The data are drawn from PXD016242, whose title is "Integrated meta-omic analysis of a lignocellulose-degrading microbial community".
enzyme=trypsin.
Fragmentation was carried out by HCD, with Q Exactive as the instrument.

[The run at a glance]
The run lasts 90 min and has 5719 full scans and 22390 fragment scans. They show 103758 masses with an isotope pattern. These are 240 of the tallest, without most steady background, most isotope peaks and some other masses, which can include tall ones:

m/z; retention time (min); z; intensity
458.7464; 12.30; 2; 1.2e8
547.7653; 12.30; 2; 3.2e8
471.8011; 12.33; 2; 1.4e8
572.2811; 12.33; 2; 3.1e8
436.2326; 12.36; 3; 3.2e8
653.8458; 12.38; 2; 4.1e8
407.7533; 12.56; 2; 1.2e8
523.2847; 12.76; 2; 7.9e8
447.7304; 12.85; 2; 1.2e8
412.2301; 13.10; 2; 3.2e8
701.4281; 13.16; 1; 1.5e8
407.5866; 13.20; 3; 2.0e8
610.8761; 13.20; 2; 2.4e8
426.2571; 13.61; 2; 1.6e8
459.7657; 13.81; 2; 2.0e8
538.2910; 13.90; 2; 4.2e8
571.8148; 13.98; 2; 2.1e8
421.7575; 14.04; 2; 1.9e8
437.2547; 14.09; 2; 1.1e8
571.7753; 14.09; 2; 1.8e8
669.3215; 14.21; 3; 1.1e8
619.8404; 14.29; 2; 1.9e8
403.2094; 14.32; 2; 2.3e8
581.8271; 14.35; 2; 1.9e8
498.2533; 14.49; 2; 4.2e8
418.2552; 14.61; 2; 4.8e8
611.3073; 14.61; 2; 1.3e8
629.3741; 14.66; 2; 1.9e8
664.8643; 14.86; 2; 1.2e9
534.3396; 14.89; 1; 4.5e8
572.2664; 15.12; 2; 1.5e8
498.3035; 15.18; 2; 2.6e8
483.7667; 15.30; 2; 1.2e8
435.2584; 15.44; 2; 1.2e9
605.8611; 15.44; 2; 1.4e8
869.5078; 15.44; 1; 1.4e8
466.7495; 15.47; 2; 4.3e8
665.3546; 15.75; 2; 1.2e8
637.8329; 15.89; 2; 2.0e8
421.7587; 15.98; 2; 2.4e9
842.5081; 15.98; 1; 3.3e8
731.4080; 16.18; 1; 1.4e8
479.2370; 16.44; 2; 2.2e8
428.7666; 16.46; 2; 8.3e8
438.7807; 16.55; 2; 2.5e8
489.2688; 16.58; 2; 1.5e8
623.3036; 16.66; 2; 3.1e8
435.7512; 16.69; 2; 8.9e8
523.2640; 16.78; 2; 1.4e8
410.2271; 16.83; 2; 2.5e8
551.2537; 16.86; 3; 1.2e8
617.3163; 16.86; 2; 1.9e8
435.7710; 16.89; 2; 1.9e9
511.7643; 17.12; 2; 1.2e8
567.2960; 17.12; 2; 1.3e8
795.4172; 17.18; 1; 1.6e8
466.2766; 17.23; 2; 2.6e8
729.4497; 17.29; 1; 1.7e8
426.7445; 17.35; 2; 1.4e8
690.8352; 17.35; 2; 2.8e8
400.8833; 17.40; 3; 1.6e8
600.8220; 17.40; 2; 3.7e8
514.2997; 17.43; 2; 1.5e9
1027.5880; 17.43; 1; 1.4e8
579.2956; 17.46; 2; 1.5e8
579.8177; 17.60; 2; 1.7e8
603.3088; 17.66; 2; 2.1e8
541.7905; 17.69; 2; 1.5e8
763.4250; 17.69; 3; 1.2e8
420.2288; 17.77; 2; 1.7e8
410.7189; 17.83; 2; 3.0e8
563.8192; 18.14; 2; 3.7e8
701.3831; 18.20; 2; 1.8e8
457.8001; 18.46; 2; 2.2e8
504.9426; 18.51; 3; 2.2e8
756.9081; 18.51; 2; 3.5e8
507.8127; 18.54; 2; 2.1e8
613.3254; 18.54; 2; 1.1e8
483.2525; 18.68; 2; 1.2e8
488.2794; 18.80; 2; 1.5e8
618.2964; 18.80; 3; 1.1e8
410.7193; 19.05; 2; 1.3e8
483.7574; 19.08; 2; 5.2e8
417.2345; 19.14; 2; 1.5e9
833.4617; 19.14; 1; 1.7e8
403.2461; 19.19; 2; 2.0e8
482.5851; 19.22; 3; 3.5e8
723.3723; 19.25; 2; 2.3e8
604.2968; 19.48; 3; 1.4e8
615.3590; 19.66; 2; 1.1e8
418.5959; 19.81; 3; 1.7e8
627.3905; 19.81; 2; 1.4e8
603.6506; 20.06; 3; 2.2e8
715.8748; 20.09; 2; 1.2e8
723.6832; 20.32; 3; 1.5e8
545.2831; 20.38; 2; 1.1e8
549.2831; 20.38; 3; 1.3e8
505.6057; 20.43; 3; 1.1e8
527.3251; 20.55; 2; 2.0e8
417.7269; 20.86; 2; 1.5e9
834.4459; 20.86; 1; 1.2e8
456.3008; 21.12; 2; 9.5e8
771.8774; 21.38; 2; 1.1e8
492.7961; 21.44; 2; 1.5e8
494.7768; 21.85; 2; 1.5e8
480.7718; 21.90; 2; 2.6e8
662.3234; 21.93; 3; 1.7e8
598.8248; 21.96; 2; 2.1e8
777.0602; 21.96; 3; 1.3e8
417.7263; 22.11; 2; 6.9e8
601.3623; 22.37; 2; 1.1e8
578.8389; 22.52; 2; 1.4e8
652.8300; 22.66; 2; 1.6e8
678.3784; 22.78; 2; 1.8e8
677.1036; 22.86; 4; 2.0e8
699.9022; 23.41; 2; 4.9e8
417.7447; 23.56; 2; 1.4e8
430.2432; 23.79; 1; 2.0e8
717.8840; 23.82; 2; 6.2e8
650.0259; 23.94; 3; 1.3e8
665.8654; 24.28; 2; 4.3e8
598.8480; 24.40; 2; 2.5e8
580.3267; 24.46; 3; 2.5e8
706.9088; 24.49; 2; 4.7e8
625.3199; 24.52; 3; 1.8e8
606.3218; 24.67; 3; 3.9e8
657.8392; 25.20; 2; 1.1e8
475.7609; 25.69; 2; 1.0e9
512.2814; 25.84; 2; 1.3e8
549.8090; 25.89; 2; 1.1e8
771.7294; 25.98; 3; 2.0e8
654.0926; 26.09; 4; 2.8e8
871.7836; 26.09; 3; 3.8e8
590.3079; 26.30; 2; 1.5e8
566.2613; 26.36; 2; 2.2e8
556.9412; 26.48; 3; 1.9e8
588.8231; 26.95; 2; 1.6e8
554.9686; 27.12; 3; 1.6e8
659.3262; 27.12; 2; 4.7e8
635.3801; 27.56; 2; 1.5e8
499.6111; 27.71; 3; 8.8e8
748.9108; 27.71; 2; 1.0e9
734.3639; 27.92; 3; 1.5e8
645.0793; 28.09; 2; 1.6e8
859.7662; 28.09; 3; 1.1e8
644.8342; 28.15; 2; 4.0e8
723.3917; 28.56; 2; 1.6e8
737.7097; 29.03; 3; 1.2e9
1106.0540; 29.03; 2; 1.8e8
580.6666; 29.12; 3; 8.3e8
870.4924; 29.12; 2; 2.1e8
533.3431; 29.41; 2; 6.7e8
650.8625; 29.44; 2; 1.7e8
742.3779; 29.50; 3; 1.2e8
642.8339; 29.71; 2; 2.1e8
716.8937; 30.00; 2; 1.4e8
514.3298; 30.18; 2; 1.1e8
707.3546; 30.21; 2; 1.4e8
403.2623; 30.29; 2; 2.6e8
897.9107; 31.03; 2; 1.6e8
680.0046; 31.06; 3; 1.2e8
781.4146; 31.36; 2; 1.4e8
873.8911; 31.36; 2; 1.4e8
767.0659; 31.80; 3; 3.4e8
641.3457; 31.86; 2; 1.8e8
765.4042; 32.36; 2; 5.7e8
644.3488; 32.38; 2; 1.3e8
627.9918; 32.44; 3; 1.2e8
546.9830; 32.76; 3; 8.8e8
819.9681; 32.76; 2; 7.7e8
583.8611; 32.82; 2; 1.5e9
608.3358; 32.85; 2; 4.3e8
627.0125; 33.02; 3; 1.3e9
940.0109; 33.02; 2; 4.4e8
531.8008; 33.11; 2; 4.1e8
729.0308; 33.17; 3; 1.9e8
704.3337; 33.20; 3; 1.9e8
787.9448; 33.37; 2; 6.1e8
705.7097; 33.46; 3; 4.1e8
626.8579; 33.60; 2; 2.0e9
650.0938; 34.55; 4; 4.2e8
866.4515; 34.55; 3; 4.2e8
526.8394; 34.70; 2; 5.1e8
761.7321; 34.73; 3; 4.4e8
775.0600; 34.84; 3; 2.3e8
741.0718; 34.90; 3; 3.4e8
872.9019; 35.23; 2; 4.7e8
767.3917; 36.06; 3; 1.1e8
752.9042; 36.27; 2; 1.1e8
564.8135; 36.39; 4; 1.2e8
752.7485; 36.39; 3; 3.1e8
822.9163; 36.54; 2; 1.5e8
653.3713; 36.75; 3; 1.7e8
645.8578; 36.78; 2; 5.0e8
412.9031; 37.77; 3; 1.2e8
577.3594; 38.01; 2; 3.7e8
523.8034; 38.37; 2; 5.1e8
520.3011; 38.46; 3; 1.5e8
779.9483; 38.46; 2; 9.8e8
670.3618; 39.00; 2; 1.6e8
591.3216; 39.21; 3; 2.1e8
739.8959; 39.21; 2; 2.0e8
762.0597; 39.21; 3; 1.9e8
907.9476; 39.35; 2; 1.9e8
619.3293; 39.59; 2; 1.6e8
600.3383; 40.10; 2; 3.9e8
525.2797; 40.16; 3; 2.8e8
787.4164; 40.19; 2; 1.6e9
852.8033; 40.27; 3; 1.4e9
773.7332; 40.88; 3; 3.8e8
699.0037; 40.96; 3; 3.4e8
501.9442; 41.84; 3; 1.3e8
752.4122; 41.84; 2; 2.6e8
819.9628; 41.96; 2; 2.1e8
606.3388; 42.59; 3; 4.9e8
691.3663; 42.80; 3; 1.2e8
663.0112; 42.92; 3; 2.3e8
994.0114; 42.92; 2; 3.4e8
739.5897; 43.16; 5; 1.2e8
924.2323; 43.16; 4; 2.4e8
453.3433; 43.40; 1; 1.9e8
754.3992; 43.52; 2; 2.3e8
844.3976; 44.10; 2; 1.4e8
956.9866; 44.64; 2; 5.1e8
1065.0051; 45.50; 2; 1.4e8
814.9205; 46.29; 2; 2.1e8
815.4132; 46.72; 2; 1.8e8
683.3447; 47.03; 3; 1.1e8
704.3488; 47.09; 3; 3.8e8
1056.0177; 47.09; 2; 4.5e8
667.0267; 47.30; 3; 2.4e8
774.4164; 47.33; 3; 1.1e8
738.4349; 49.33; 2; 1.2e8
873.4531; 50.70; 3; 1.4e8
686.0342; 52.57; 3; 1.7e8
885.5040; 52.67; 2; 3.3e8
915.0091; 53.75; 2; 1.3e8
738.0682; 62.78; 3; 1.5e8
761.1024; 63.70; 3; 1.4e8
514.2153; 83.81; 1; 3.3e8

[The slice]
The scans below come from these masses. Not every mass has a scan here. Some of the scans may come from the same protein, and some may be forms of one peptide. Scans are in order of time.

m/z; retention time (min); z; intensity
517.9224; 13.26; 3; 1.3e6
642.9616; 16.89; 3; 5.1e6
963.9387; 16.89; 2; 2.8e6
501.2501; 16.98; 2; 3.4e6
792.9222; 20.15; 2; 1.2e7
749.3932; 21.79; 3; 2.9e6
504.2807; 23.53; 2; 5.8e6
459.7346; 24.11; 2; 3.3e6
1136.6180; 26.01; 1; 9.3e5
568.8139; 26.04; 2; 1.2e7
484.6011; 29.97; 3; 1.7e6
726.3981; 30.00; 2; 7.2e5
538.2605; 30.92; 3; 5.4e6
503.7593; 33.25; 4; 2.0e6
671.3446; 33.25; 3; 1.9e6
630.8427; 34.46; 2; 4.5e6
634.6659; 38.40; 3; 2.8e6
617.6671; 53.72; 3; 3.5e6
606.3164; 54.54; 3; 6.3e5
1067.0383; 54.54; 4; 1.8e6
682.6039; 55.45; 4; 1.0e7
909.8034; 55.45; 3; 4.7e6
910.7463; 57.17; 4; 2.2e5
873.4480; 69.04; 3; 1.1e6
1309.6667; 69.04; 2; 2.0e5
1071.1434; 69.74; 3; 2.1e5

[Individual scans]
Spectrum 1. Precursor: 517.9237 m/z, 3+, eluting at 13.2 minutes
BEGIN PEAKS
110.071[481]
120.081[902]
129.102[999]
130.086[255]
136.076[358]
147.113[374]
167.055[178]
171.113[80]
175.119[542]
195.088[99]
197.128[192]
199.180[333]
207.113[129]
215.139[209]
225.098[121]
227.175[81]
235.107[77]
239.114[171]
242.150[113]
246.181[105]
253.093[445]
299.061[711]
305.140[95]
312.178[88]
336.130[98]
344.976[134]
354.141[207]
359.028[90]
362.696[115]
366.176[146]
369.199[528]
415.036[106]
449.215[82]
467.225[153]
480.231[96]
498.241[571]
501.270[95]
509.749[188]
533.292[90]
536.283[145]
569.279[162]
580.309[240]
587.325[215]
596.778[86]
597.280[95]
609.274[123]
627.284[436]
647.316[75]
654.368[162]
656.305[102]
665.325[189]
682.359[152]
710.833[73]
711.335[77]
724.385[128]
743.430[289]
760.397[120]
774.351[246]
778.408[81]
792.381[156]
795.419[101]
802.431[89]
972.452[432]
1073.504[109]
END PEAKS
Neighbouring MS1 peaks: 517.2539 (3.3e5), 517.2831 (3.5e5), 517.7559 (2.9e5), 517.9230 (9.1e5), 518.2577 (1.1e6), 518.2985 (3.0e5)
Peak assignments: 175.119 [y1 +R], 312.178 [y2 +H], 369.199 [y3 +G], 498.241 [y4 +E], 627.284 [y5 +E], 774.351 [y6 +F], 972.452 [y8 +PT], 1073.504 [y9 +T], 227.175 [b2 +IL], 580.309 [b5 +DHT], 778.408 [b7 +PT], 480.231 [y4-H2O], 609.274 [y5-H2O], 305.140 [y5-H2O^2+], 596.778 [y10-H2O^2+], 710.833 [y12-H2O^2+], 760.397 [b7-H2O], 199.180 [a2], 195.088 [internal GH], 225.098 [internal DH-CO], 239.114 [internal HT], 253.093 [internal DH], 336.130 [internal DHT-H2O], 354.141 [internal DHT], 366.176 [internal LDH], 467.225 [internal LDHT], 110.071 [imm(H)], 120.081 [imm(F)], 597.280 [y10-H2O^2+ 13C], 711.335 [y12-H2O^2+ 13C]
Rank 1: ILDHTPTFEEGHR
Probability correct: 99%
Close rivals: nothing close
Protein: Oxidoreductase family, NAD-binding Rossmann fold protein (COPRO5265_1505, B5Y683, Coprothermobacter proteolyticus)

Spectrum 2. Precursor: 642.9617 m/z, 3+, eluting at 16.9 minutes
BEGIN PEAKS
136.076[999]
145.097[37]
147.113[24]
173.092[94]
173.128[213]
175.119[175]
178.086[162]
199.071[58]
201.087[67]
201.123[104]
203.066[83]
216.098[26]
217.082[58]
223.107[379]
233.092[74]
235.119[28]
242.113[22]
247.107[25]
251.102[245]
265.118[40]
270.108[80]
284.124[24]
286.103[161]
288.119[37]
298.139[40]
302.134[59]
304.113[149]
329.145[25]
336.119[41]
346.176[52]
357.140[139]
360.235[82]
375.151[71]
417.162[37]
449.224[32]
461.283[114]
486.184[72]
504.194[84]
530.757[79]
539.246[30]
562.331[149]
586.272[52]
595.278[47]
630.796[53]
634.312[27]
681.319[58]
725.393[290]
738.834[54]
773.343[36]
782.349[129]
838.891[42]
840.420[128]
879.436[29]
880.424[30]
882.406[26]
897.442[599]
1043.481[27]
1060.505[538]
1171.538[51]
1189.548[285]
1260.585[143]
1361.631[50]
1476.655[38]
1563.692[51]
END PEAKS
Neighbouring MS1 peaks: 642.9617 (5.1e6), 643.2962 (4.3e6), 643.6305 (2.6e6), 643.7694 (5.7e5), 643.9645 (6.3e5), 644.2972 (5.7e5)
Peak assignments: none
Rank 1: not identified

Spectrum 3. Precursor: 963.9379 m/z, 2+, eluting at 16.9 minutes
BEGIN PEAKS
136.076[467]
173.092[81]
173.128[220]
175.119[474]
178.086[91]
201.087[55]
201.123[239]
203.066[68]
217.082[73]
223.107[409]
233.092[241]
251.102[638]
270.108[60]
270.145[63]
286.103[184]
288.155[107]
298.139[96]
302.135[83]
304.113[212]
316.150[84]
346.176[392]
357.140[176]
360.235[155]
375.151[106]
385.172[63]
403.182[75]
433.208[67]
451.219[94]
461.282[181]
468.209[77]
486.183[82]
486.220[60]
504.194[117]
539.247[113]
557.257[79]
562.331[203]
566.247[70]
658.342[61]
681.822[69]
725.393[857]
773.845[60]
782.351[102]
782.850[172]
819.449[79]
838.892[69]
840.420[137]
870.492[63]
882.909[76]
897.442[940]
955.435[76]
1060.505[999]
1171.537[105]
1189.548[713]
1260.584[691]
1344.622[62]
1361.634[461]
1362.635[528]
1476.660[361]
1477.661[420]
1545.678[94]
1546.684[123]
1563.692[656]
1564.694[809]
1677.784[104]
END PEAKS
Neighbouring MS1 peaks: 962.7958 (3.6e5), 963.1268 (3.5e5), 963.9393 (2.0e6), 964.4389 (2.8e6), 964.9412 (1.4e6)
Peak assignments: none
Rank 1: none found

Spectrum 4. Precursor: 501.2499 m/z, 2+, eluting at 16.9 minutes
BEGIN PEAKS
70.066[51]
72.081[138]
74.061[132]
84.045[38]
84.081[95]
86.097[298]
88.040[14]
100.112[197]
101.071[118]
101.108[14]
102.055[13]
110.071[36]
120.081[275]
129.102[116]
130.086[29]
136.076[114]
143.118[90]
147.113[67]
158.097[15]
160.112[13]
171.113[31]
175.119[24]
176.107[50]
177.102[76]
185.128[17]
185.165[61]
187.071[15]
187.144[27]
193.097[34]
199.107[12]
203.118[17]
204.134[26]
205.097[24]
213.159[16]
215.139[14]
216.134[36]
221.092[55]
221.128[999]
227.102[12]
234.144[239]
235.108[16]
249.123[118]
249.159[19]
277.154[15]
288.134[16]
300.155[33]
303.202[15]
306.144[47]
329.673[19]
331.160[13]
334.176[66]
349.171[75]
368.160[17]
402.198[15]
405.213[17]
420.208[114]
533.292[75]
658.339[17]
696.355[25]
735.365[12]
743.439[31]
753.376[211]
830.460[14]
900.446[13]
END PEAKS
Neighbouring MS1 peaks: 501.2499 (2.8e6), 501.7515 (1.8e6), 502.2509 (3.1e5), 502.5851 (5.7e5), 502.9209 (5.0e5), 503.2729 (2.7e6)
Peak assignments: 147.113 [y1 +K], 234.144 [y2 +S], 349.171 [y3 +D], 420.208 [y4 +A], 533.292 [y5 +I], 696.355 [y6 +Y], 753.376 [y7 +G], 900.446 [y8 +F], 249.123 [b2 +TF], 306.144 [b3 +G], 129.102 [y1-H2O], 130.086 [y1-NH3], 216.134 [y2-H2O], 331.160 [y3-H2O], 402.198 [y4-H2O], 735.365 [y7-H2O], 288.134 [b3-H2O], 74.061 [a1], 221.128 [a2], 177.102 [internal FG-CO], 185.128 [internal IA], 187.071 [internal AD], 193.097 [internal GY-CO], 205.097 [internal FG], 221.092 [internal GY], 249.159 [internal YI-CO], 277.154 [internal YI], 300.155 [internal IAD], 334.176 [internal GYI], 368.160 [internal FGY], 405.213 [internal GYIA], 84.081 [imm(K-NH3)], 86.097 [imm(L/I)], 88.040 [imm(D)], 101.108 [imm(K)], 120.081 [imm(F)], 136.076 [imm(Y)]
Rank 1: TFGYIADSK
Probability correct: 99%
Close rivals: nothing close
Protein: Oxidoreductase domain protein (Cthe_2822, A3DJ92, Acetivibrio thermocellus)

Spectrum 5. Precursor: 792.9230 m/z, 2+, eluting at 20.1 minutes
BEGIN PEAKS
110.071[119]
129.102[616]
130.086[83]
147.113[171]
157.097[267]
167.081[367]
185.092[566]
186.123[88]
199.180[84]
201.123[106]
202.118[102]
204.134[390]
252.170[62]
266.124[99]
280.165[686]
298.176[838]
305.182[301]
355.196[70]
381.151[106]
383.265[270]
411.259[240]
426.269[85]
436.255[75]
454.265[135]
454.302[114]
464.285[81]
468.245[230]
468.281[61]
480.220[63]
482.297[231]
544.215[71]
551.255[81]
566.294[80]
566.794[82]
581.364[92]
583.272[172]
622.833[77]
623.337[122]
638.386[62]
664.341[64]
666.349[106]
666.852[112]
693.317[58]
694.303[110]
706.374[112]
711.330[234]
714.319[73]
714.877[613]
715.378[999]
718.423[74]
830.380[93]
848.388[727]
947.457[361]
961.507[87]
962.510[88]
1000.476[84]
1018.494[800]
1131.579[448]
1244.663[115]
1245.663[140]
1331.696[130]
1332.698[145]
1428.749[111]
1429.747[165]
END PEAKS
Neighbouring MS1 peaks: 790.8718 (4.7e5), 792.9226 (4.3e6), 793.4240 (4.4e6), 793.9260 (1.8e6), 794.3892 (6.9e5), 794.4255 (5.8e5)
Peak assignments: none
Rank 1: unidentified

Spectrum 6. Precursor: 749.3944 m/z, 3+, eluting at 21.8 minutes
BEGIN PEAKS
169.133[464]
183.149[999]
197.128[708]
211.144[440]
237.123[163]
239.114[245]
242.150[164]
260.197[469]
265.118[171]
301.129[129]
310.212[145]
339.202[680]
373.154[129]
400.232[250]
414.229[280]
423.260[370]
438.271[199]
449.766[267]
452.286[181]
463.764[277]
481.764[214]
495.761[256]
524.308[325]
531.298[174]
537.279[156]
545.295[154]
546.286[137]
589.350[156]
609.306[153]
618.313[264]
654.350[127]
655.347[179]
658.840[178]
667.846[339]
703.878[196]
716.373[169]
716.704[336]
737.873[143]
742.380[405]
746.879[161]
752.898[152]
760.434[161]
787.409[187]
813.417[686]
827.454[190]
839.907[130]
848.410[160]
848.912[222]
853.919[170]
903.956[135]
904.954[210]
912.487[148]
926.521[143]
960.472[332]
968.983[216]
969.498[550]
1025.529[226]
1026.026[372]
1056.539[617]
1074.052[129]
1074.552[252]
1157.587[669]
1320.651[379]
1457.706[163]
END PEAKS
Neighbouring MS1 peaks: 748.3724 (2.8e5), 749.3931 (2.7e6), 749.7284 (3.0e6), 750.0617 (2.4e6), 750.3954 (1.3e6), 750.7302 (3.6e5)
Peak assignments: 260.197 [y2 +LK], 423.260 [y3 +Y], 524.308 [y4 +T], 655.347 [y5 +M], 742.380 [y6 +S], 813.417 [y7 +A], 912.487 [y8 +V], 969.498 [y9 +G], 1056.539 [y10 +S], 1157.587 [y11 +T], 1320.651 [y12 +Y], 1457.706 [y13 +H], 848.410 [y15^2+ +HT], 904.954 [y16^2+ +L], 968.983 [y17^2+ +Q], 1025.529 [y18^2+ +I], 1074.052 [y19^2+ +P], 716.373 [y19^3+], 197.128 [b2 +VP], 310.212 [b3 +I], 438.271 [b4 +Q], 926.521 [b8], 463.764 [b8^2+], 545.295 [b9^2+ +Y], 667.846 [b12^2+ +TSG], 752.898 [b14^2+ +VA], 960.472 [y17-NH3^2+], 658.840 [b12-H2O^2+], 787.409 [b15-H2O^2+], 169.133 [a2], 183.149 [internal PI-CO], 211.144 [internal PI], 237.123 [internal YT-CO], 239.114 [internal HT], 242.150 [internal IQ], 265.118 [internal YT], 301.129 [internal HY], 339.202 [internal PIQ], 452.286 [internal PIQL], 589.350 [internal PIQLH], 716.704 [y19^3+ 13C], 848.912 [y15^2+ 13C], 1026.026 [y18^2+ 13C], 1074.552 [y19^2+ 13C]
Rank 1: VPIQLHTHYTSGVASMTYLK
Probability correct: 99%
Close rivals: nothing close
Protein: Conserved carboxylase region (Cthe_0701, A3DDA7, Acetivibrio thermocellus)

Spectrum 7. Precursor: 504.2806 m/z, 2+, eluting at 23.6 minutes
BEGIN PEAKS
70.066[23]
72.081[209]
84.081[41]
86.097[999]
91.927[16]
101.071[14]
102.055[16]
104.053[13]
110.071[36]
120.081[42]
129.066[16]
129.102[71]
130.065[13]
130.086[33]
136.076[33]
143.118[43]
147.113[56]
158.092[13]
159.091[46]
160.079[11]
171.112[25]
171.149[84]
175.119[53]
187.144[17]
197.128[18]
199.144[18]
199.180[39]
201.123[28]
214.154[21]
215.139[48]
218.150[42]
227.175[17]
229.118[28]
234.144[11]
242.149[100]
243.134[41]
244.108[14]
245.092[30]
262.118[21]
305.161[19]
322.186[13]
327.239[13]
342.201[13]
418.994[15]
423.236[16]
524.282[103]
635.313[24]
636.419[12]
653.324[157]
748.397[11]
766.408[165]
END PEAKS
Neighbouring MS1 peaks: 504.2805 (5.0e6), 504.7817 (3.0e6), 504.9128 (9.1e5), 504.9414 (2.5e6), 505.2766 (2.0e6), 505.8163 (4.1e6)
Peak assignments: 175.119 [y1 +R], 322.186 [y2 +F], 423.236 [y3 +T], 524.282 [y4 +T], 653.324 [y5 +E], 766.408 [y6 +L], 129.066 [b2 +AG], 242.149 [b3 +I], 158.092 [y1-NH3], 305.161 [y2-NH3], 635.313 [y5-H2O], 748.397 [y6-H2O], 101.071 [a2], 214.154 [a3], 143.118 [internal GI-CO], 171.112 [internal GI], 199.180 [internal IL-CO], 215.139 [internal LE-CO], 227.175 [internal IL], 243.134 [internal LE], 86.097 [imm(L/I)], 102.055 [imm(E)], 120.081 [imm(F)]
Rank 1: AGILETTFR
Probability correct: 99%
Close rivals: nothing close
Protein: Ketol-acid reductoisomerase (NADP(+)) (ilvC, L7VJS6, Thermoclostridium stercorarium)

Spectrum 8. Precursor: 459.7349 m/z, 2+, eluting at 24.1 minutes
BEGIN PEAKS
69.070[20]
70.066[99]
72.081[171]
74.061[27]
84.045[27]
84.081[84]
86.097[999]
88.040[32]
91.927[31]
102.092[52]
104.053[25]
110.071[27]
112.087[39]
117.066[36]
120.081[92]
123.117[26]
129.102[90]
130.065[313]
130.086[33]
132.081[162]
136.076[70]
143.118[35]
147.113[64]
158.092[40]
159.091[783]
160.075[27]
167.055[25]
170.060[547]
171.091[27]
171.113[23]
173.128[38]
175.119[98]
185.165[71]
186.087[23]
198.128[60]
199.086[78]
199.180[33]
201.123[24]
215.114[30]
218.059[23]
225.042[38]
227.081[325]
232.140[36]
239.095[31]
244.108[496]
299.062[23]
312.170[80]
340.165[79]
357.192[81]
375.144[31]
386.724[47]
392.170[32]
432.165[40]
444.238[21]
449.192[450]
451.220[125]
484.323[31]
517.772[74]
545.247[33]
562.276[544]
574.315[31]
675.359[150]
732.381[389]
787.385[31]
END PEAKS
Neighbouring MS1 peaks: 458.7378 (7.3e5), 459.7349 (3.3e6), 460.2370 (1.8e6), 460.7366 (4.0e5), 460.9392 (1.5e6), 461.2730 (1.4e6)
Peak assignments: 175.119 [y1 +R], 232.140 [y2 +G], 392.170 [y3 +C[+57.0215]], 449.192 [y4 +G], 562.276 [y5 +L], 675.359 [y6 +I], 732.381 [y7 +G], 244.108 [b2 +WG], 357.192 [b3 +I], 158.092 [y1-NH3], 215.114 [y2-NH3], 375.144 [y3-NH3], 432.165 [y4-NH3], 545.247 [y5-NH3], 451.220 [parent-NH3^2+], 143.118 [internal GI-CO], 171.113 [internal GI], 218.059 [internal GC[+57.0215]], 86.097 [imm(L/I)], 112.087 [imm(R-NH3)], 159.091 [imm(W)]
Rank 1: WGILGC[+57.0215]GR
Probability correct: 99%
Close rivals: nothing close
Protein: Oxidoreductase domain protein (Cthe_2822, A3DJ92, Acetivibrio thermocellus)

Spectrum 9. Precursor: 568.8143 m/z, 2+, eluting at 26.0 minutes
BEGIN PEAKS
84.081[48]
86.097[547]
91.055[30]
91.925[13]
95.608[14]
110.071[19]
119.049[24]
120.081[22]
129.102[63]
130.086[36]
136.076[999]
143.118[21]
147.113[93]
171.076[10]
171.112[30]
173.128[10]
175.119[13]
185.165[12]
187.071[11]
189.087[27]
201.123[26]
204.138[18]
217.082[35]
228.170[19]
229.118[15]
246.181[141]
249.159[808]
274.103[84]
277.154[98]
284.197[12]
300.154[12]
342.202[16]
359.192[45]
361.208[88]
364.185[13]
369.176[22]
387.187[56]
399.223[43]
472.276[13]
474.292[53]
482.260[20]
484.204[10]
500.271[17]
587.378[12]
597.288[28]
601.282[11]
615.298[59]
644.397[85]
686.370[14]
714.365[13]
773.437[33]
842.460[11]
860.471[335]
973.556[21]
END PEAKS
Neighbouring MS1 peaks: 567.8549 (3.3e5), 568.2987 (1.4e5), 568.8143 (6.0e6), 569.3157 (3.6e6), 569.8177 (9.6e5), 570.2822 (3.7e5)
Peak assignments: 147.113 [y1 +K], 246.181 [y2 +V], 361.208 [y3 +D], 474.292 [y4 +L], 587.378 [y5 +L], 644.397 [y6 +G], 773.437 [y7 +E], 860.471 [y8 +S], 973.556 [y9 +I], 277.154 [b2 +YI], 364.185 [b3 +S], 129.102 [y1-H2O], 130.086 [y1-NH3], 228.170 [y2-H2O], 842.460 [y8-H2O], 249.159 [a2], 143.118 [internal GL-CO], 171.112 [internal GL], 173.128 [internal IS-CO], 187.071 [internal EG], 189.087 [internal SE-CO], 201.123 [internal IS], 217.082 [internal SE], 229.118 [internal LD], 274.103 [internal SEG], 284.197 [internal GLL], 300.154 [internal EGL], 342.202 [internal LLD], 387.187 [internal ISEG], 399.223 [internal GLLD], 84.081 [imm(K-NH3)], 86.097 [imm(L/I)], 136.076 [imm(Y)]
Rank 1: YISEGLLDVK
Probability correct: 99%
Close rivals: nothing close
Protein: Conserved carboxylase region (Cthe_0701, A3DDA7, Acetivibrio thermocellus)

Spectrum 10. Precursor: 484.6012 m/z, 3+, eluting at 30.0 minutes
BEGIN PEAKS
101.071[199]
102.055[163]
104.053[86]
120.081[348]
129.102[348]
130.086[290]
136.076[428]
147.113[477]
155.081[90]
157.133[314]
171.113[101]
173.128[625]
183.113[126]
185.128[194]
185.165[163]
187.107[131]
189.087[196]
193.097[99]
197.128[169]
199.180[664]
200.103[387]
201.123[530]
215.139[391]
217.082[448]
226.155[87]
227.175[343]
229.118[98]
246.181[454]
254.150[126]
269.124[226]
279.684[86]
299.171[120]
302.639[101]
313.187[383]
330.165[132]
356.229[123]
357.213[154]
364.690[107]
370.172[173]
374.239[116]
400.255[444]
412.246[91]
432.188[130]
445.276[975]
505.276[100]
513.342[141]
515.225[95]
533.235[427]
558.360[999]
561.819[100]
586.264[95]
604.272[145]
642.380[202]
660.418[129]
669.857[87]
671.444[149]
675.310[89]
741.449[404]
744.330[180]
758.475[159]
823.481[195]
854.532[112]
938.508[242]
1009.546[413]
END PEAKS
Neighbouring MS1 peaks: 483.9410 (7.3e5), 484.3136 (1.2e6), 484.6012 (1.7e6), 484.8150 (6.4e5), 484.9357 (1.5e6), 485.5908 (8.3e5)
Peak assignments: 147.113 [y1 +K], 660.418 [y5], 823.481 [y6 +Y], 412.246 [y6^2+], 938.508 [y7 +D], 1009.546 [y8 +A], 505.276 [y8^2+], 561.819 [y9^2+ +I], 669.857 [y11^2+ +SE], 201.123 [b2 +LS], 330.165 [b3 +E], 129.102 [y1-H2O], 130.086 [y1-NH3], 183.113 [b2-H2O], 173.128 [a2], 102.055 [imm(E)], 120.081 [imm(F)], 136.076 [imm(Y)]
Rank 1: LSEIADYFRPLK
Probability correct: 99%
Close rivals: nothing close
Protein: Conserved carboxylase region (Cthe_0701, A3DDA7, Acetivibrio thermocellus)

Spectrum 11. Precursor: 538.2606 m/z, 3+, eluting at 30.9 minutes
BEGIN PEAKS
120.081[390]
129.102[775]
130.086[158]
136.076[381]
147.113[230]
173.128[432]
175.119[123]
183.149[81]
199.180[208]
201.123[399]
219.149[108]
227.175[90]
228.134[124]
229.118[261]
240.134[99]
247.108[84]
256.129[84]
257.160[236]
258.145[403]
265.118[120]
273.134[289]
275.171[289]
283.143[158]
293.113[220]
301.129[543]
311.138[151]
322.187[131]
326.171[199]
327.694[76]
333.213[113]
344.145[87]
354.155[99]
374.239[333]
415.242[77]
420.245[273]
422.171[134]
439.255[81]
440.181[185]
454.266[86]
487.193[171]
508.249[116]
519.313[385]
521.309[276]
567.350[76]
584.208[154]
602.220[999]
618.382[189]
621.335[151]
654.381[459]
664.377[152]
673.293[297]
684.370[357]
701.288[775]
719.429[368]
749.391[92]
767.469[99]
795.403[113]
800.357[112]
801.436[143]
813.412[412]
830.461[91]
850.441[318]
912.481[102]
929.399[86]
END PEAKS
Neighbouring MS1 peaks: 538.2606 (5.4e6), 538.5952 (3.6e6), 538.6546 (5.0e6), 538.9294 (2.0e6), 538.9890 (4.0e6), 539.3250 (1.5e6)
Peak assignments: 147.113 [y1 +K], 275.171 [y2 +Q], 374.239 [y3 +V], 521.309 [y4 +F], 684.370 [y5 +Y], 813.412 [y6 +E], 912.481 [y7 +V], 301.129 [b2 +HY], 487.193 [b4 +AD], 602.220 [b5 +D], 701.288 [b6 +V], 800.357 [b7 +V], 929.399 [b8 +E], 129.102 [y1-H2O], 130.086 [y1-NH3], 257.160 [y2-H2O], 258.145 [y2-NH3], 795.403 [y6-H2O], 354.155 [b3-H2O], 584.208 [b5-H2O], 273.134 [a2], 673.293 [a6], 201.123 [internal VE-CO], 228.134 [internal VQ], 229.118 [internal VE], 265.118 [internal EY-CO], 283.143 [internal YF-CO], 293.113 [internal EY], 311.138 [internal YF], 422.171 [internal EYF-H2O], 440.181 [internal EYF], 120.081 [imm(F)], 136.076 [imm(Y)]
Rank 1: HYADDVVEYFVQK
Probability correct: 99%
Close rivals: nothing close
Protein: Conserved carboxylase region (Cthe_0701, A3DDA7, Acetivibrio thermocellus)

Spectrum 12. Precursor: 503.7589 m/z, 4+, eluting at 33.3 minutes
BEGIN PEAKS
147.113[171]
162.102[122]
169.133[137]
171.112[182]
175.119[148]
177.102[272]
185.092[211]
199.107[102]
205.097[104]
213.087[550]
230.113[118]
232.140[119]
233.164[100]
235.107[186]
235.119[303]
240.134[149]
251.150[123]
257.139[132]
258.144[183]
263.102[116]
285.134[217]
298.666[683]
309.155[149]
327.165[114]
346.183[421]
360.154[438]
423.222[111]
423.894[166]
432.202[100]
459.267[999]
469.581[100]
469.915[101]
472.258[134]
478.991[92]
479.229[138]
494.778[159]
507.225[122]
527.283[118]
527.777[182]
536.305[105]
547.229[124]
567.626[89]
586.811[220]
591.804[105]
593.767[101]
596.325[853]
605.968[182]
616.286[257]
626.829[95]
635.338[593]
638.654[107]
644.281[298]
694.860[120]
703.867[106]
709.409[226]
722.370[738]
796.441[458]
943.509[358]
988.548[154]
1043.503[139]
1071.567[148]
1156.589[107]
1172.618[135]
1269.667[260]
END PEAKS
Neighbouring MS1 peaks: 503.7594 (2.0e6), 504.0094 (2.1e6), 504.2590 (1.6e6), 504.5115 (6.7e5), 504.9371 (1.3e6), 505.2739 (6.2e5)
Peak assignments: 175.119 [y1 +R], 232.140 [y2 +G], 346.183 [y3 +N], 459.267 [y4 +L], 596.325 [y5 +H], 298.666 [y5^2+], 709.409 [y6 +I], 796.441 [y7 +S], 943.509 [y8 +F], 472.258 [y8^2+], 1071.567 [y9 +Q], 1172.618 [y10 +T], 586.811 [y10^2+], 1269.667 [y11 +P], 635.338 [y11^2+], 423.894 [y11^3+], 703.867 [y12^2+ +H], 469.581 [y12^3+], 567.626 [y14^3+ +FF], 605.968 [y15^3+ +D], 478.991 [y16^4+ +P], 527.283 [y9-H2O^2+], 527.777 [y9-NH3^2+], 626.829 [y11-NH3^2+], 694.860 [y12-H2O^2+], 169.133 [a2], 171.112 [internal PT-CO], 185.092 [internal PD-CO], 199.107 [internal PT], 213.087 [internal PD], 230.113 [internal TQ], 235.107 [internal FS], 235.119 [internal HP], 251.150 [internal IH], 257.139 [internal FH-CO], 263.102 [internal DF], 285.134 [internal FH], 309.155 [internal PTQ-H2O], 327.165 [internal PTQ], 360.154 [internal PDF], 432.202 [internal FFH], 507.225 [internal PDFF], 547.229 [internal DFFH], 644.281 [internal PDFFH], 469.915 [y12^3+ 13C]
Rank 1: VPDFFHPTQFSIHLNGR
Probability correct: 99%
Close rivals: nothing close
Protein: Oxidoreductase domain protein (Cthe_2822, A3DJ92, Acetivibrio thermocellus)

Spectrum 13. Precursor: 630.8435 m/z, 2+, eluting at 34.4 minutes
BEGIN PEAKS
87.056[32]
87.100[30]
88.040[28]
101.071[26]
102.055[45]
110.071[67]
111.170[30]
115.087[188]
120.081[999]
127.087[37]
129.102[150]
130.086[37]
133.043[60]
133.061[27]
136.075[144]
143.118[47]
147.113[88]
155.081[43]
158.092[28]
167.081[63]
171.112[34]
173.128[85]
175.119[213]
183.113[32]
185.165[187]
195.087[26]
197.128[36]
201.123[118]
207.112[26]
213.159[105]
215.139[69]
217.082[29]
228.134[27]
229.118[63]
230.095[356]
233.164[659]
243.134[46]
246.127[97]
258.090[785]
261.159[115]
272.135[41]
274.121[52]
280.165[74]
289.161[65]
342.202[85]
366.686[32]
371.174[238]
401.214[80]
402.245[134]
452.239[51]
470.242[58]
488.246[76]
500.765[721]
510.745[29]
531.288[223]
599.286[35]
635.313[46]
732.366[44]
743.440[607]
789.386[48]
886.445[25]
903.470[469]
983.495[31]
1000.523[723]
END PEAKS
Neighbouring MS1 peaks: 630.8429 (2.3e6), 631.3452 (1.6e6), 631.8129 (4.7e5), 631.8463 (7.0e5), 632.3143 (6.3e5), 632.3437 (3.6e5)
Peak assignments: 175.119 [y1 +R], 289.161 [y2 +N], 402.245 [y3 +L], 531.288 [y4 +E], 743.440 [y6 +IV], 903.470 [y7 +C[+57.0215]], 452.239 [y7^2+], 1000.523 [y8 +P], 500.765 [y8^2+], 261.159 [b2 +FL], 158.092 [y1-NH3], 272.135 [y2-NH3], 886.445 [y7-NH3], 983.495 [y8-NH3], 233.164 [a2], 185.165 [internal IV-CO], 201.123 [internal VE-CO], 213.159 [internal IV], 215.139 [internal EL-CO], 228.134 [internal LN], 229.118 [internal VE], 230.095 [internal PC[+57.0215]-CO], 243.134 [internal EL], 246.127 [internal C[+57.0215]I-CO], 258.090 [internal PC[+57.0215]], 274.121 [internal C[+57.0215]I], 342.202 [internal IVE], 371.174 [internal LPC[+57.0215]], 470.242 [internal PC[+57.0215]IV], 599.286 [internal PC[+57.0215]IVE], 87.056 [imm(N)], 102.055 [imm(E)], 120.081 [imm(F)], 133.043 [imm(C(cam))]
Rank 1: FLPC[+57.0215]IVELNR
Probability correct: 99%
Close rivals: nothing close
Protein: Oxidoreductase domain protein (Cthe_2822, A3DJ92, Acetivibrio thermocellus)

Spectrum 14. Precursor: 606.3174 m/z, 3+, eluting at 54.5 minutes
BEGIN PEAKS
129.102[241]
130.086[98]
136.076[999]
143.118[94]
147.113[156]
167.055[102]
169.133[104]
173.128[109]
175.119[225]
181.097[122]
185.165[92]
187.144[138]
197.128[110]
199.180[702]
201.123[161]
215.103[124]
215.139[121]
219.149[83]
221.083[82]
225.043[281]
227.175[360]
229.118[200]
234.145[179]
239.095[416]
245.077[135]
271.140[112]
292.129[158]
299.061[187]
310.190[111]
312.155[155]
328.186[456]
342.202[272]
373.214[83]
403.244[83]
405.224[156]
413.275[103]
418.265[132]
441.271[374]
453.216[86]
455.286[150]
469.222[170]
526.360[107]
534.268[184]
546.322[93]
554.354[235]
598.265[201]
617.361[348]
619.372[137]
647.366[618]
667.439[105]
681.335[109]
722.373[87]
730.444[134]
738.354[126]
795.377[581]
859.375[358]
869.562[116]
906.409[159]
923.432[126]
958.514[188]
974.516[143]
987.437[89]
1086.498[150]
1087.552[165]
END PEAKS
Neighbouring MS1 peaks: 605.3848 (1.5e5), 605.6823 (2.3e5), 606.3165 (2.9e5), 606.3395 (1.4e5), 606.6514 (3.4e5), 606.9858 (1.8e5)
Peak assignments: 175.119 [y1 +R], 469.222 [y3 +FM[+15.9949]], 598.265 [y4 +E], 859.375 [y7 +GGF], 987.437 [y8 +Q], 227.175 [b2 +LI], 441.271 [b4 +VD], 554.354 [b5 +L], 667.439 [b6 +I], 405.224 [y3-CH4SO], 534.268 [y4-CH4SO], 681.335 [y5-CH4SO], 738.354 [y6-CH4SO], 795.377 [y7-CH4SO], 923.432 [y8-CH4SO], 1086.498 [y9-CH4SO], 199.180 [a2], 413.275 [a4], 526.360 [a5], 328.186 [internal IVD], 342.202 [internal DLI], 136.076 [imm(Y)]
Rank 1: LIVDLIYQGGFEFM[+15.9949]R
Probability correct: 98%
Close rivals: nothing close
Protein: Ketol-acid reductoisomerase (NADP(+)) (ilvC, L7VJS6, Thermoclostridium stercorarium)

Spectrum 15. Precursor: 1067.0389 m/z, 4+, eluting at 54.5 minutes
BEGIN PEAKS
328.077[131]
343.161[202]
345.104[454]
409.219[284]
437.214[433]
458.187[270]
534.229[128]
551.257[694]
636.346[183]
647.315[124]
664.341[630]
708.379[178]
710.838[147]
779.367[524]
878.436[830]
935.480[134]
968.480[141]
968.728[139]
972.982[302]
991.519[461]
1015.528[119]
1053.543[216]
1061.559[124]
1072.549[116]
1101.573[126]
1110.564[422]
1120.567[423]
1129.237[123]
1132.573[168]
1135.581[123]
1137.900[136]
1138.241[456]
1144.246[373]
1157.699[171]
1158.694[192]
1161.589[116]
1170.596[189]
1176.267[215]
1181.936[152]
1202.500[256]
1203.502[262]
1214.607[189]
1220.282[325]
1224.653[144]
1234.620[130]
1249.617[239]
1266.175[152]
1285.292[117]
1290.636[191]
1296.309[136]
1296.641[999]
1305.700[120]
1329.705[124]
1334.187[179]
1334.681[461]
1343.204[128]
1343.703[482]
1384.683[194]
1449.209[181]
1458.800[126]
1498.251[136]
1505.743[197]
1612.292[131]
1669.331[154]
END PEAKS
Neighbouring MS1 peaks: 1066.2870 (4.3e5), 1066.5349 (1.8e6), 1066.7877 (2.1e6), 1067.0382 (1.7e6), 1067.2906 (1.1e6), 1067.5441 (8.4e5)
Peak assignments: none
Rank 1: no confident match

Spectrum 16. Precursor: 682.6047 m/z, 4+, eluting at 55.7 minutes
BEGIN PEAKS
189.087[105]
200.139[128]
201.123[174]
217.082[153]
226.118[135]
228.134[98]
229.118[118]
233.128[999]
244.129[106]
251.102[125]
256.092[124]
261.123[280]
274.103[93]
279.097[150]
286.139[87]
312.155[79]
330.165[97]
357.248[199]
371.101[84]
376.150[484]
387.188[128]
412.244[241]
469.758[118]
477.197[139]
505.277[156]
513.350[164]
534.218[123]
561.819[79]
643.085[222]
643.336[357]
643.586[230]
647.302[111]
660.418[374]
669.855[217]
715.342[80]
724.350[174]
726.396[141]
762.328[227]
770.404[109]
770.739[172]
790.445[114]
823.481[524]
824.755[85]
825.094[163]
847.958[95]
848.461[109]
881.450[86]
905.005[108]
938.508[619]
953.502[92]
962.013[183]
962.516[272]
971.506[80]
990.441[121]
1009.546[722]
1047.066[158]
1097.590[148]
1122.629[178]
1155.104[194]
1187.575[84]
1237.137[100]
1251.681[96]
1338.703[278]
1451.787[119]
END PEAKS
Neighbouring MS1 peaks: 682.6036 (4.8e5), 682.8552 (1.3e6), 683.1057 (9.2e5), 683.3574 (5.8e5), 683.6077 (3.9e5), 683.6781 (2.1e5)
Against scan 10, the neutral mass is about 1275.61 Da heavier. Recurring here: scan 10's y5, y6, y6^2+, y7, y8, y8^2+, y9^2+ and y11^2+.
Peak assignments: 357.248 [y3 +PLK], 513.350 [y4 +R], 660.418 [y5 +F], 823.481 [y6 +Y], 412.244 [y6^2+], 938.508 [y7 +D], 469.758 [y7^2+], 1009.546 [y8 +A], 505.277 [y8^2+], 1122.629 [y9 +I], 561.819 [y9^2+], 1251.681 [y10 +E], 1338.703 [y11 +S], 669.855 [y11^2+], 1451.787 [y12 +L], 726.396 [y12^2+], 790.445 [y13^2+ +K], 847.958 [y14^2+ +D], 962.013 [y16^2+ +DL], 1047.066 [y18^2+ +GL], 1097.590 [y19^2+ +T], 1155.104 [y20^2+ +D], 770.404 [y20^3+], 824.755 [y21^3+ +Y], 643.085 [y22^4+ +P], 534.218 [b5], 953.502 [y16-NH3^2+], 228.134 [a3], 189.087 [internal DT-CO], 201.123 [internal LS], 217.082 [internal DT], 229.118 [internal LD], 233.128 [internal PY-CO], 244.129 [internal DK], 251.102 [internal YD-CO], 256.092 [internal DTG-H2O], 261.123 [internal PY], 274.103 [internal DTG], 279.097 [internal YD], 286.139 [internal GLD], 312.155 [internal LSE-H2O], 330.165 [internal LSE], 376.150 [internal PYD], 387.188 [internal DTGL], 477.197 [internal TPYD], 647.302 [internal PYDTGL], 643.336 [y22^4+ 13C], 643.586 [y22^4+ 13C2], 770.739 [y20^3+ 13C], 825.094 [y21^3+ 13C], 848.461 [y14^2+ 13C], 962.516 [y16^2+ 13C]
Rank 1: GTPYDTGLDLDKLSEIADYFRPLK
Probability correct: 99%
Close rivals: nothing close
Protein: Conserved carboxylase region (Cthe_0701, A3DDA7, Acetivibrio thermocellus)

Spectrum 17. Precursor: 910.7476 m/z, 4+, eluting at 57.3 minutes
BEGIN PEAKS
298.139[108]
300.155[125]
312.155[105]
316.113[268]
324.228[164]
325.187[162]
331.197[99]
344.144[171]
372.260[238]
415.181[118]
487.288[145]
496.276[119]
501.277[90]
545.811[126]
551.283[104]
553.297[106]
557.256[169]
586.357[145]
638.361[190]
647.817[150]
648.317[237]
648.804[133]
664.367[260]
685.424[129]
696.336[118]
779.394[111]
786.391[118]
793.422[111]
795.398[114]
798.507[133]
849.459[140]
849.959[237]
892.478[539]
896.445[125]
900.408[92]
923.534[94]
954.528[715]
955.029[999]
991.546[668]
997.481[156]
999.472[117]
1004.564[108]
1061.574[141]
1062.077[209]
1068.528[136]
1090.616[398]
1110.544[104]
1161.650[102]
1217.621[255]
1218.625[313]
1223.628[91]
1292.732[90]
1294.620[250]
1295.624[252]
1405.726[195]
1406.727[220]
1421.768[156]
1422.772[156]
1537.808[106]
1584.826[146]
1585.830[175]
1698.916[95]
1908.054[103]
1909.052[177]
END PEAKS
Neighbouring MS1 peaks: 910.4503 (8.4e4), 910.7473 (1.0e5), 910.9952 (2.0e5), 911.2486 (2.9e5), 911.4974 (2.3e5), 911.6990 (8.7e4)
Peak assignments: 372.260 [y3 +KPK], 487.288 [y4 +D], 586.357 [y5 +V], 685.424 [y6 +V], 798.507 [y7 +I], 1292.732 [y11], 1421.768 [y12 +E], 1584.826 [y13 +Y], 849.459 [y14^2+ +L], 1908.054 [y16 +PI], 954.528 [y16^2+], 1061.574 [y18^2+ +DV], 664.367 [b6], 892.478 [b8 +LD], 991.546 [b9 +V], 1090.616 [b10 +V], 1161.650 [b11 +A], 1405.726 [b13 +ED], 300.155 [internal VAE], 312.155 [internal DVP], 316.113 [internal AED], 324.228 [internal PIL], 325.187 [internal PQV], 344.144 [internal DID], 415.181 [internal VAED], 551.283 [internal PEPQV], 553.297 [internal PQVLD], 849.959 [y14^2+ 13C], 955.029 [y16^2+ 13C], 1062.077 [y18^2+ 13C], 1406.727 [b13 13C], 1422.772 [y12 13C], 1585.830 [y13 13C], 1909.052 [y16 13C]
Rank 1: IPEPQVLDVVAEDIDVPILYEDEHIIVVDKPK
Probability correct: 90%
Close rivals: nothing close
Protein: Pseudouridine synthase (Cthe_0908, A3DDW3, Acetivibrio thermocellus)

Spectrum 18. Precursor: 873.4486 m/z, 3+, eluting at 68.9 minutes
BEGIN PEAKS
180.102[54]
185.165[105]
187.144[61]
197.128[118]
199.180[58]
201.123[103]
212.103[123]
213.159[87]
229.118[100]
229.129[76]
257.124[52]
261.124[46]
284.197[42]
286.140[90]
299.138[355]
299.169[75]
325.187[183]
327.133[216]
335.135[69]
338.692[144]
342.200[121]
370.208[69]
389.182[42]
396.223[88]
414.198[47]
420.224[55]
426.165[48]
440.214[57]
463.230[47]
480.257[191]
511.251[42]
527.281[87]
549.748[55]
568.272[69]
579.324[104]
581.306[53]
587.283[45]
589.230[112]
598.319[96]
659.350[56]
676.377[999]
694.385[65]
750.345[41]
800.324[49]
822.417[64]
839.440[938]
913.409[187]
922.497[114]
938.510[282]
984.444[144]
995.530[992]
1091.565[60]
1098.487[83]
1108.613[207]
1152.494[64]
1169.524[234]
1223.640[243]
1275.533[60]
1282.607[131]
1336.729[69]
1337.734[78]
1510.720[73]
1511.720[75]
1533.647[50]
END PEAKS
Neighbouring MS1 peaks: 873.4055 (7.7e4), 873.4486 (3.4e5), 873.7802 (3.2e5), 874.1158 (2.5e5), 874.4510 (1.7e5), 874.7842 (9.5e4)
Peak assignments: 480.257 [y4], 579.324 [y5 +V], 676.377 [y6 +P], 338.692 [y6^2+], 839.440 [y7 +Y], 420.224 [y7^2+], 938.510 [y8 +V], 995.530 [y9 +G], 1108.613 [y10 +L], 1223.640 [y11 +D], 1336.729 [y12 +L], 327.133 [b2 +YY], 589.230 [b4 +FD], 800.324 [b6 +PN], 913.409 [b7 +L], 984.444 [b8 +A], 1098.487 [b10 +GG], 1169.524 [b11 +A], 1282.607 [b12 +L], 1510.720 [b14 +LD], 229.129 [y2-NH3], 463.230 [y4-NH3], 659.350 [y6-NH3], 822.417 [y7-NH3], 1152.494 [b11-NH3], 299.138 [a2], 197.128 [internal PV], 201.123 [internal LD-CO], 212.103 [internal PN], 229.118 [internal LD], 257.124 [internal AGGA], 261.124 [internal YP], 286.140 [internal DLG], 299.169 [internal NLA], 325.187 [internal PNL], 342.200 [internal LLD], 396.223 [internal PNLA], 426.165 [internal YFD], 440.214 [internal DPNL], 1337.734 [y12 13C], 1511.720 [b14 13C]
Rank 1: YYFDPNLAGGALLDLGVYPVSFAR
Probability correct: 99%
Close rivals: nothing close
Protein: Oxidoreductase domain protein (Cthe_2822, A3DJ92, Acetivibrio thermocellus)

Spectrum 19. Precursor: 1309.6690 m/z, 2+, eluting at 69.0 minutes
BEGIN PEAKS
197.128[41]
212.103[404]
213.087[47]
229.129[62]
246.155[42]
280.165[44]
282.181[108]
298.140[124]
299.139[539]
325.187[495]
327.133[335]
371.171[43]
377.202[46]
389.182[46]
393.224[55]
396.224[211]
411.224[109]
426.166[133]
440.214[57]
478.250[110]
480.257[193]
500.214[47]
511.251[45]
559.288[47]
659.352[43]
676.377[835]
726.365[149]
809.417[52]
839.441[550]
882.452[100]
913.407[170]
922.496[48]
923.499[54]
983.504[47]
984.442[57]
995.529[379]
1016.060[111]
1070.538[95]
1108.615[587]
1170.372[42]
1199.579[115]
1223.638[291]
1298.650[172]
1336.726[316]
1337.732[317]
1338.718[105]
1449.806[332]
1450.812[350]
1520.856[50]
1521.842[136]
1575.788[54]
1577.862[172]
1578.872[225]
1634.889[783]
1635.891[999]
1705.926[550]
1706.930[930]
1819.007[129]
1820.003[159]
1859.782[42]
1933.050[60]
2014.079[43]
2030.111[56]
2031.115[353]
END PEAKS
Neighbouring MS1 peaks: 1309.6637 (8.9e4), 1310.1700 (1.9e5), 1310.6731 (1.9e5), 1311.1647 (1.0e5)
Same neutral mass as scan 18, in a different charge state and at about the same time. Shared peaks include scan 18's b8, y4, y6, y7, y9, y10, y11 and y12.
Peak assignments: 246.155 [y2 +AR], 393.224 [y3 +F], 480.257 [y4 +S], 676.377 [y6 +PV], 839.441 [y7 +Y], 995.529 [y9 +GV], 1108.615 [y10 +L], 1223.638 [y11 +D], 1336.726 [y12 +L], 1449.806 [y13 +L], 1520.856 [y14 +A], 1577.862 [y15 +G], 1634.889 [y16 +G], 1705.926 [y17 +A], 1819.007 [y18 +L], 1933.050 [y19 +N], 2030.111 [y20 +P], 327.133 [b2 +YY], 913.407 [b7], 984.442 [b8 +A], 229.129 [y2-NH3], 659.352 [y6-NH3], 299.139 [a2], 197.128 [internal PV], 212.103 [internal PN], 213.087 [internal DP], 325.187 [internal PNL], 396.224 [internal PNLA], 426.166 [internal YFD], 440.214 [internal DPNL], 1337.732 [y12 13C], 1450.812 [y13 13C], 1578.872 [y15 13C], 1635.891 [y16 13C], 1706.930 [y17 13C], 1820.003 [y18 13C]
Rank 1: YYFDPNLAGGALLDLGVYPVSFAR
Probability correct: 99%
Close rivals: nothing close
Protein: Oxidoreductase domain protein (Cthe_2822, A3DJ92, Acetivibrio thermocellus)

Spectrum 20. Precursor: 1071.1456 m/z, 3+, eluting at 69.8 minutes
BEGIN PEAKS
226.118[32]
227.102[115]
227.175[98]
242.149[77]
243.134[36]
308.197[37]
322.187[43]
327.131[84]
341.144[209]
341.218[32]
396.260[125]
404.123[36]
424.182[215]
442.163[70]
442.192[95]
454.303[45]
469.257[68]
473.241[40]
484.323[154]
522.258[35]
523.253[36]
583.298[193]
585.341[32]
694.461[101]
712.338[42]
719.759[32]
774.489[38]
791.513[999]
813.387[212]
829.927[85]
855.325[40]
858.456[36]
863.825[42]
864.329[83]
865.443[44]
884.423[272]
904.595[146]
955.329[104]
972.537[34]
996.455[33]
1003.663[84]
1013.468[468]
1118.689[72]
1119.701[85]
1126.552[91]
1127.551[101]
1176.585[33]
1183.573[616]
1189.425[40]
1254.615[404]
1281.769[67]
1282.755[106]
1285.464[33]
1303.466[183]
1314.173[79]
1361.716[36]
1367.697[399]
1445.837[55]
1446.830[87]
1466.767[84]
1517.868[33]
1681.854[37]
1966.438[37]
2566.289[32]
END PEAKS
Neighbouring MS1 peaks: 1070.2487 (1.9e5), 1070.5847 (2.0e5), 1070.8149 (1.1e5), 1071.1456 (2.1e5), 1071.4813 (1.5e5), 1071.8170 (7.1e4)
Peak assignments: none
Rank 1: not identified

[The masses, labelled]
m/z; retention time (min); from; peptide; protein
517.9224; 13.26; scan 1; ILDHTPTFEEGHR; Oxidoreductase family, NAD-binding Rossmann fold protein (B5Y683)
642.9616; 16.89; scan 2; unlabelled; -
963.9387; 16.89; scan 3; unlabelled; -
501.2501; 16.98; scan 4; TFGYIADSK; Oxidoreductase domain protein (A3DJ92)
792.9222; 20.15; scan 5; unlabelled; -
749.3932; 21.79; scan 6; VPIQLHTHYTSGVASMTYLK; Conserved carboxylase region (A3DDA7)
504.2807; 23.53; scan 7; AGILETTFR; ilvC
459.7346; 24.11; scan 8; WGILGC[+57.0215]GR; Oxidoreductase domain protein (A3DJ92)
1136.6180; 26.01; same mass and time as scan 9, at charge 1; YISEGLLDVK; Conserved carboxylase region (A3DDA7)
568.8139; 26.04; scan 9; YISEGLLDVK; Conserved carboxylase region (A3DDA7)
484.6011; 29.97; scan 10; LSEIADYFRPLK; Conserved carboxylase region (A3DDA7)
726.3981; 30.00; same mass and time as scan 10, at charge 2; LSEIADYFRPLK; Conserved carboxylase region (A3DDA7)
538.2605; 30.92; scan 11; HYADDVVEYFVQK; Conserved carboxylase region (A3DDA7)
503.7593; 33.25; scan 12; VPDFFHPTQFSIHLNGR; Oxidoreductase domain protein (A3DJ92)
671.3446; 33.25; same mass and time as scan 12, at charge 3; VPDFFHPTQFSIHLNGR; Oxidoreductase domain protein (A3DJ92)
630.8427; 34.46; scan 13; FLPC[+57.0215]IVELNR; Oxidoreductase domain protein (A3DJ92)
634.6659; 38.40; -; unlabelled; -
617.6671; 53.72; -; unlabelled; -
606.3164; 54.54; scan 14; LIVDLIYQGGFEFM[+15.9949]R; ilvC
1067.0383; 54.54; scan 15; unlabelled; -
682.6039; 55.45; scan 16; GTPYDTGLDLDKLSEIADYFRPLK; Conserved carboxylase region (A3DDA7)
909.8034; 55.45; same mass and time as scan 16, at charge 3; GTPYDTGLDLDKLSEIADYFRPLK; Conserved carboxylase region (A3DDA7)
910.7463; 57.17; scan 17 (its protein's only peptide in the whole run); IPEPQVLDVVAEDIDVPILYEDEHIIVVDKPK; Pseudouridine synthase (A3DDW3) (rests on one peptide)
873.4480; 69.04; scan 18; YYFDPNLAGGALLDLGVYPVSFAR; Oxidoreductase domain protein (A3DJ92)
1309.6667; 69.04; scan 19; YYFDPNLAGGALLDLGVYPVSFAR; Oxidoreductase domain protein (A3DJ92)
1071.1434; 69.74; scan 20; unlabelled; -

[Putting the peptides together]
- Scans 4, 8, 12, 13, 18 and 19: 5 peptides of Oxidoreductase domain protein (Cthe_2822, A3DJ92, Acetivibrio thermocellus). These scans cover residues 7-14, 128-137, 166-189, 201-209 and 251-267 of its 328 residues.
- Scans 6, 9, 10, 11 and 16: 5 peptides of Conserved carboxylase region (Cthe_0701, A3DDA7, Acetivibrio thermocellus). These scans cover residues 92-104, 198-217, 251-274 and 277-286 of its 465 residues.
- Scans 7 and 14: 2 peptides of Ketol-acid reductoisomerase (NADP(+)) (ilvC, L7VJS6, Thermoclostridium stercorarium). These scans cover residues 177-185 and 234-248 of its 330 residues.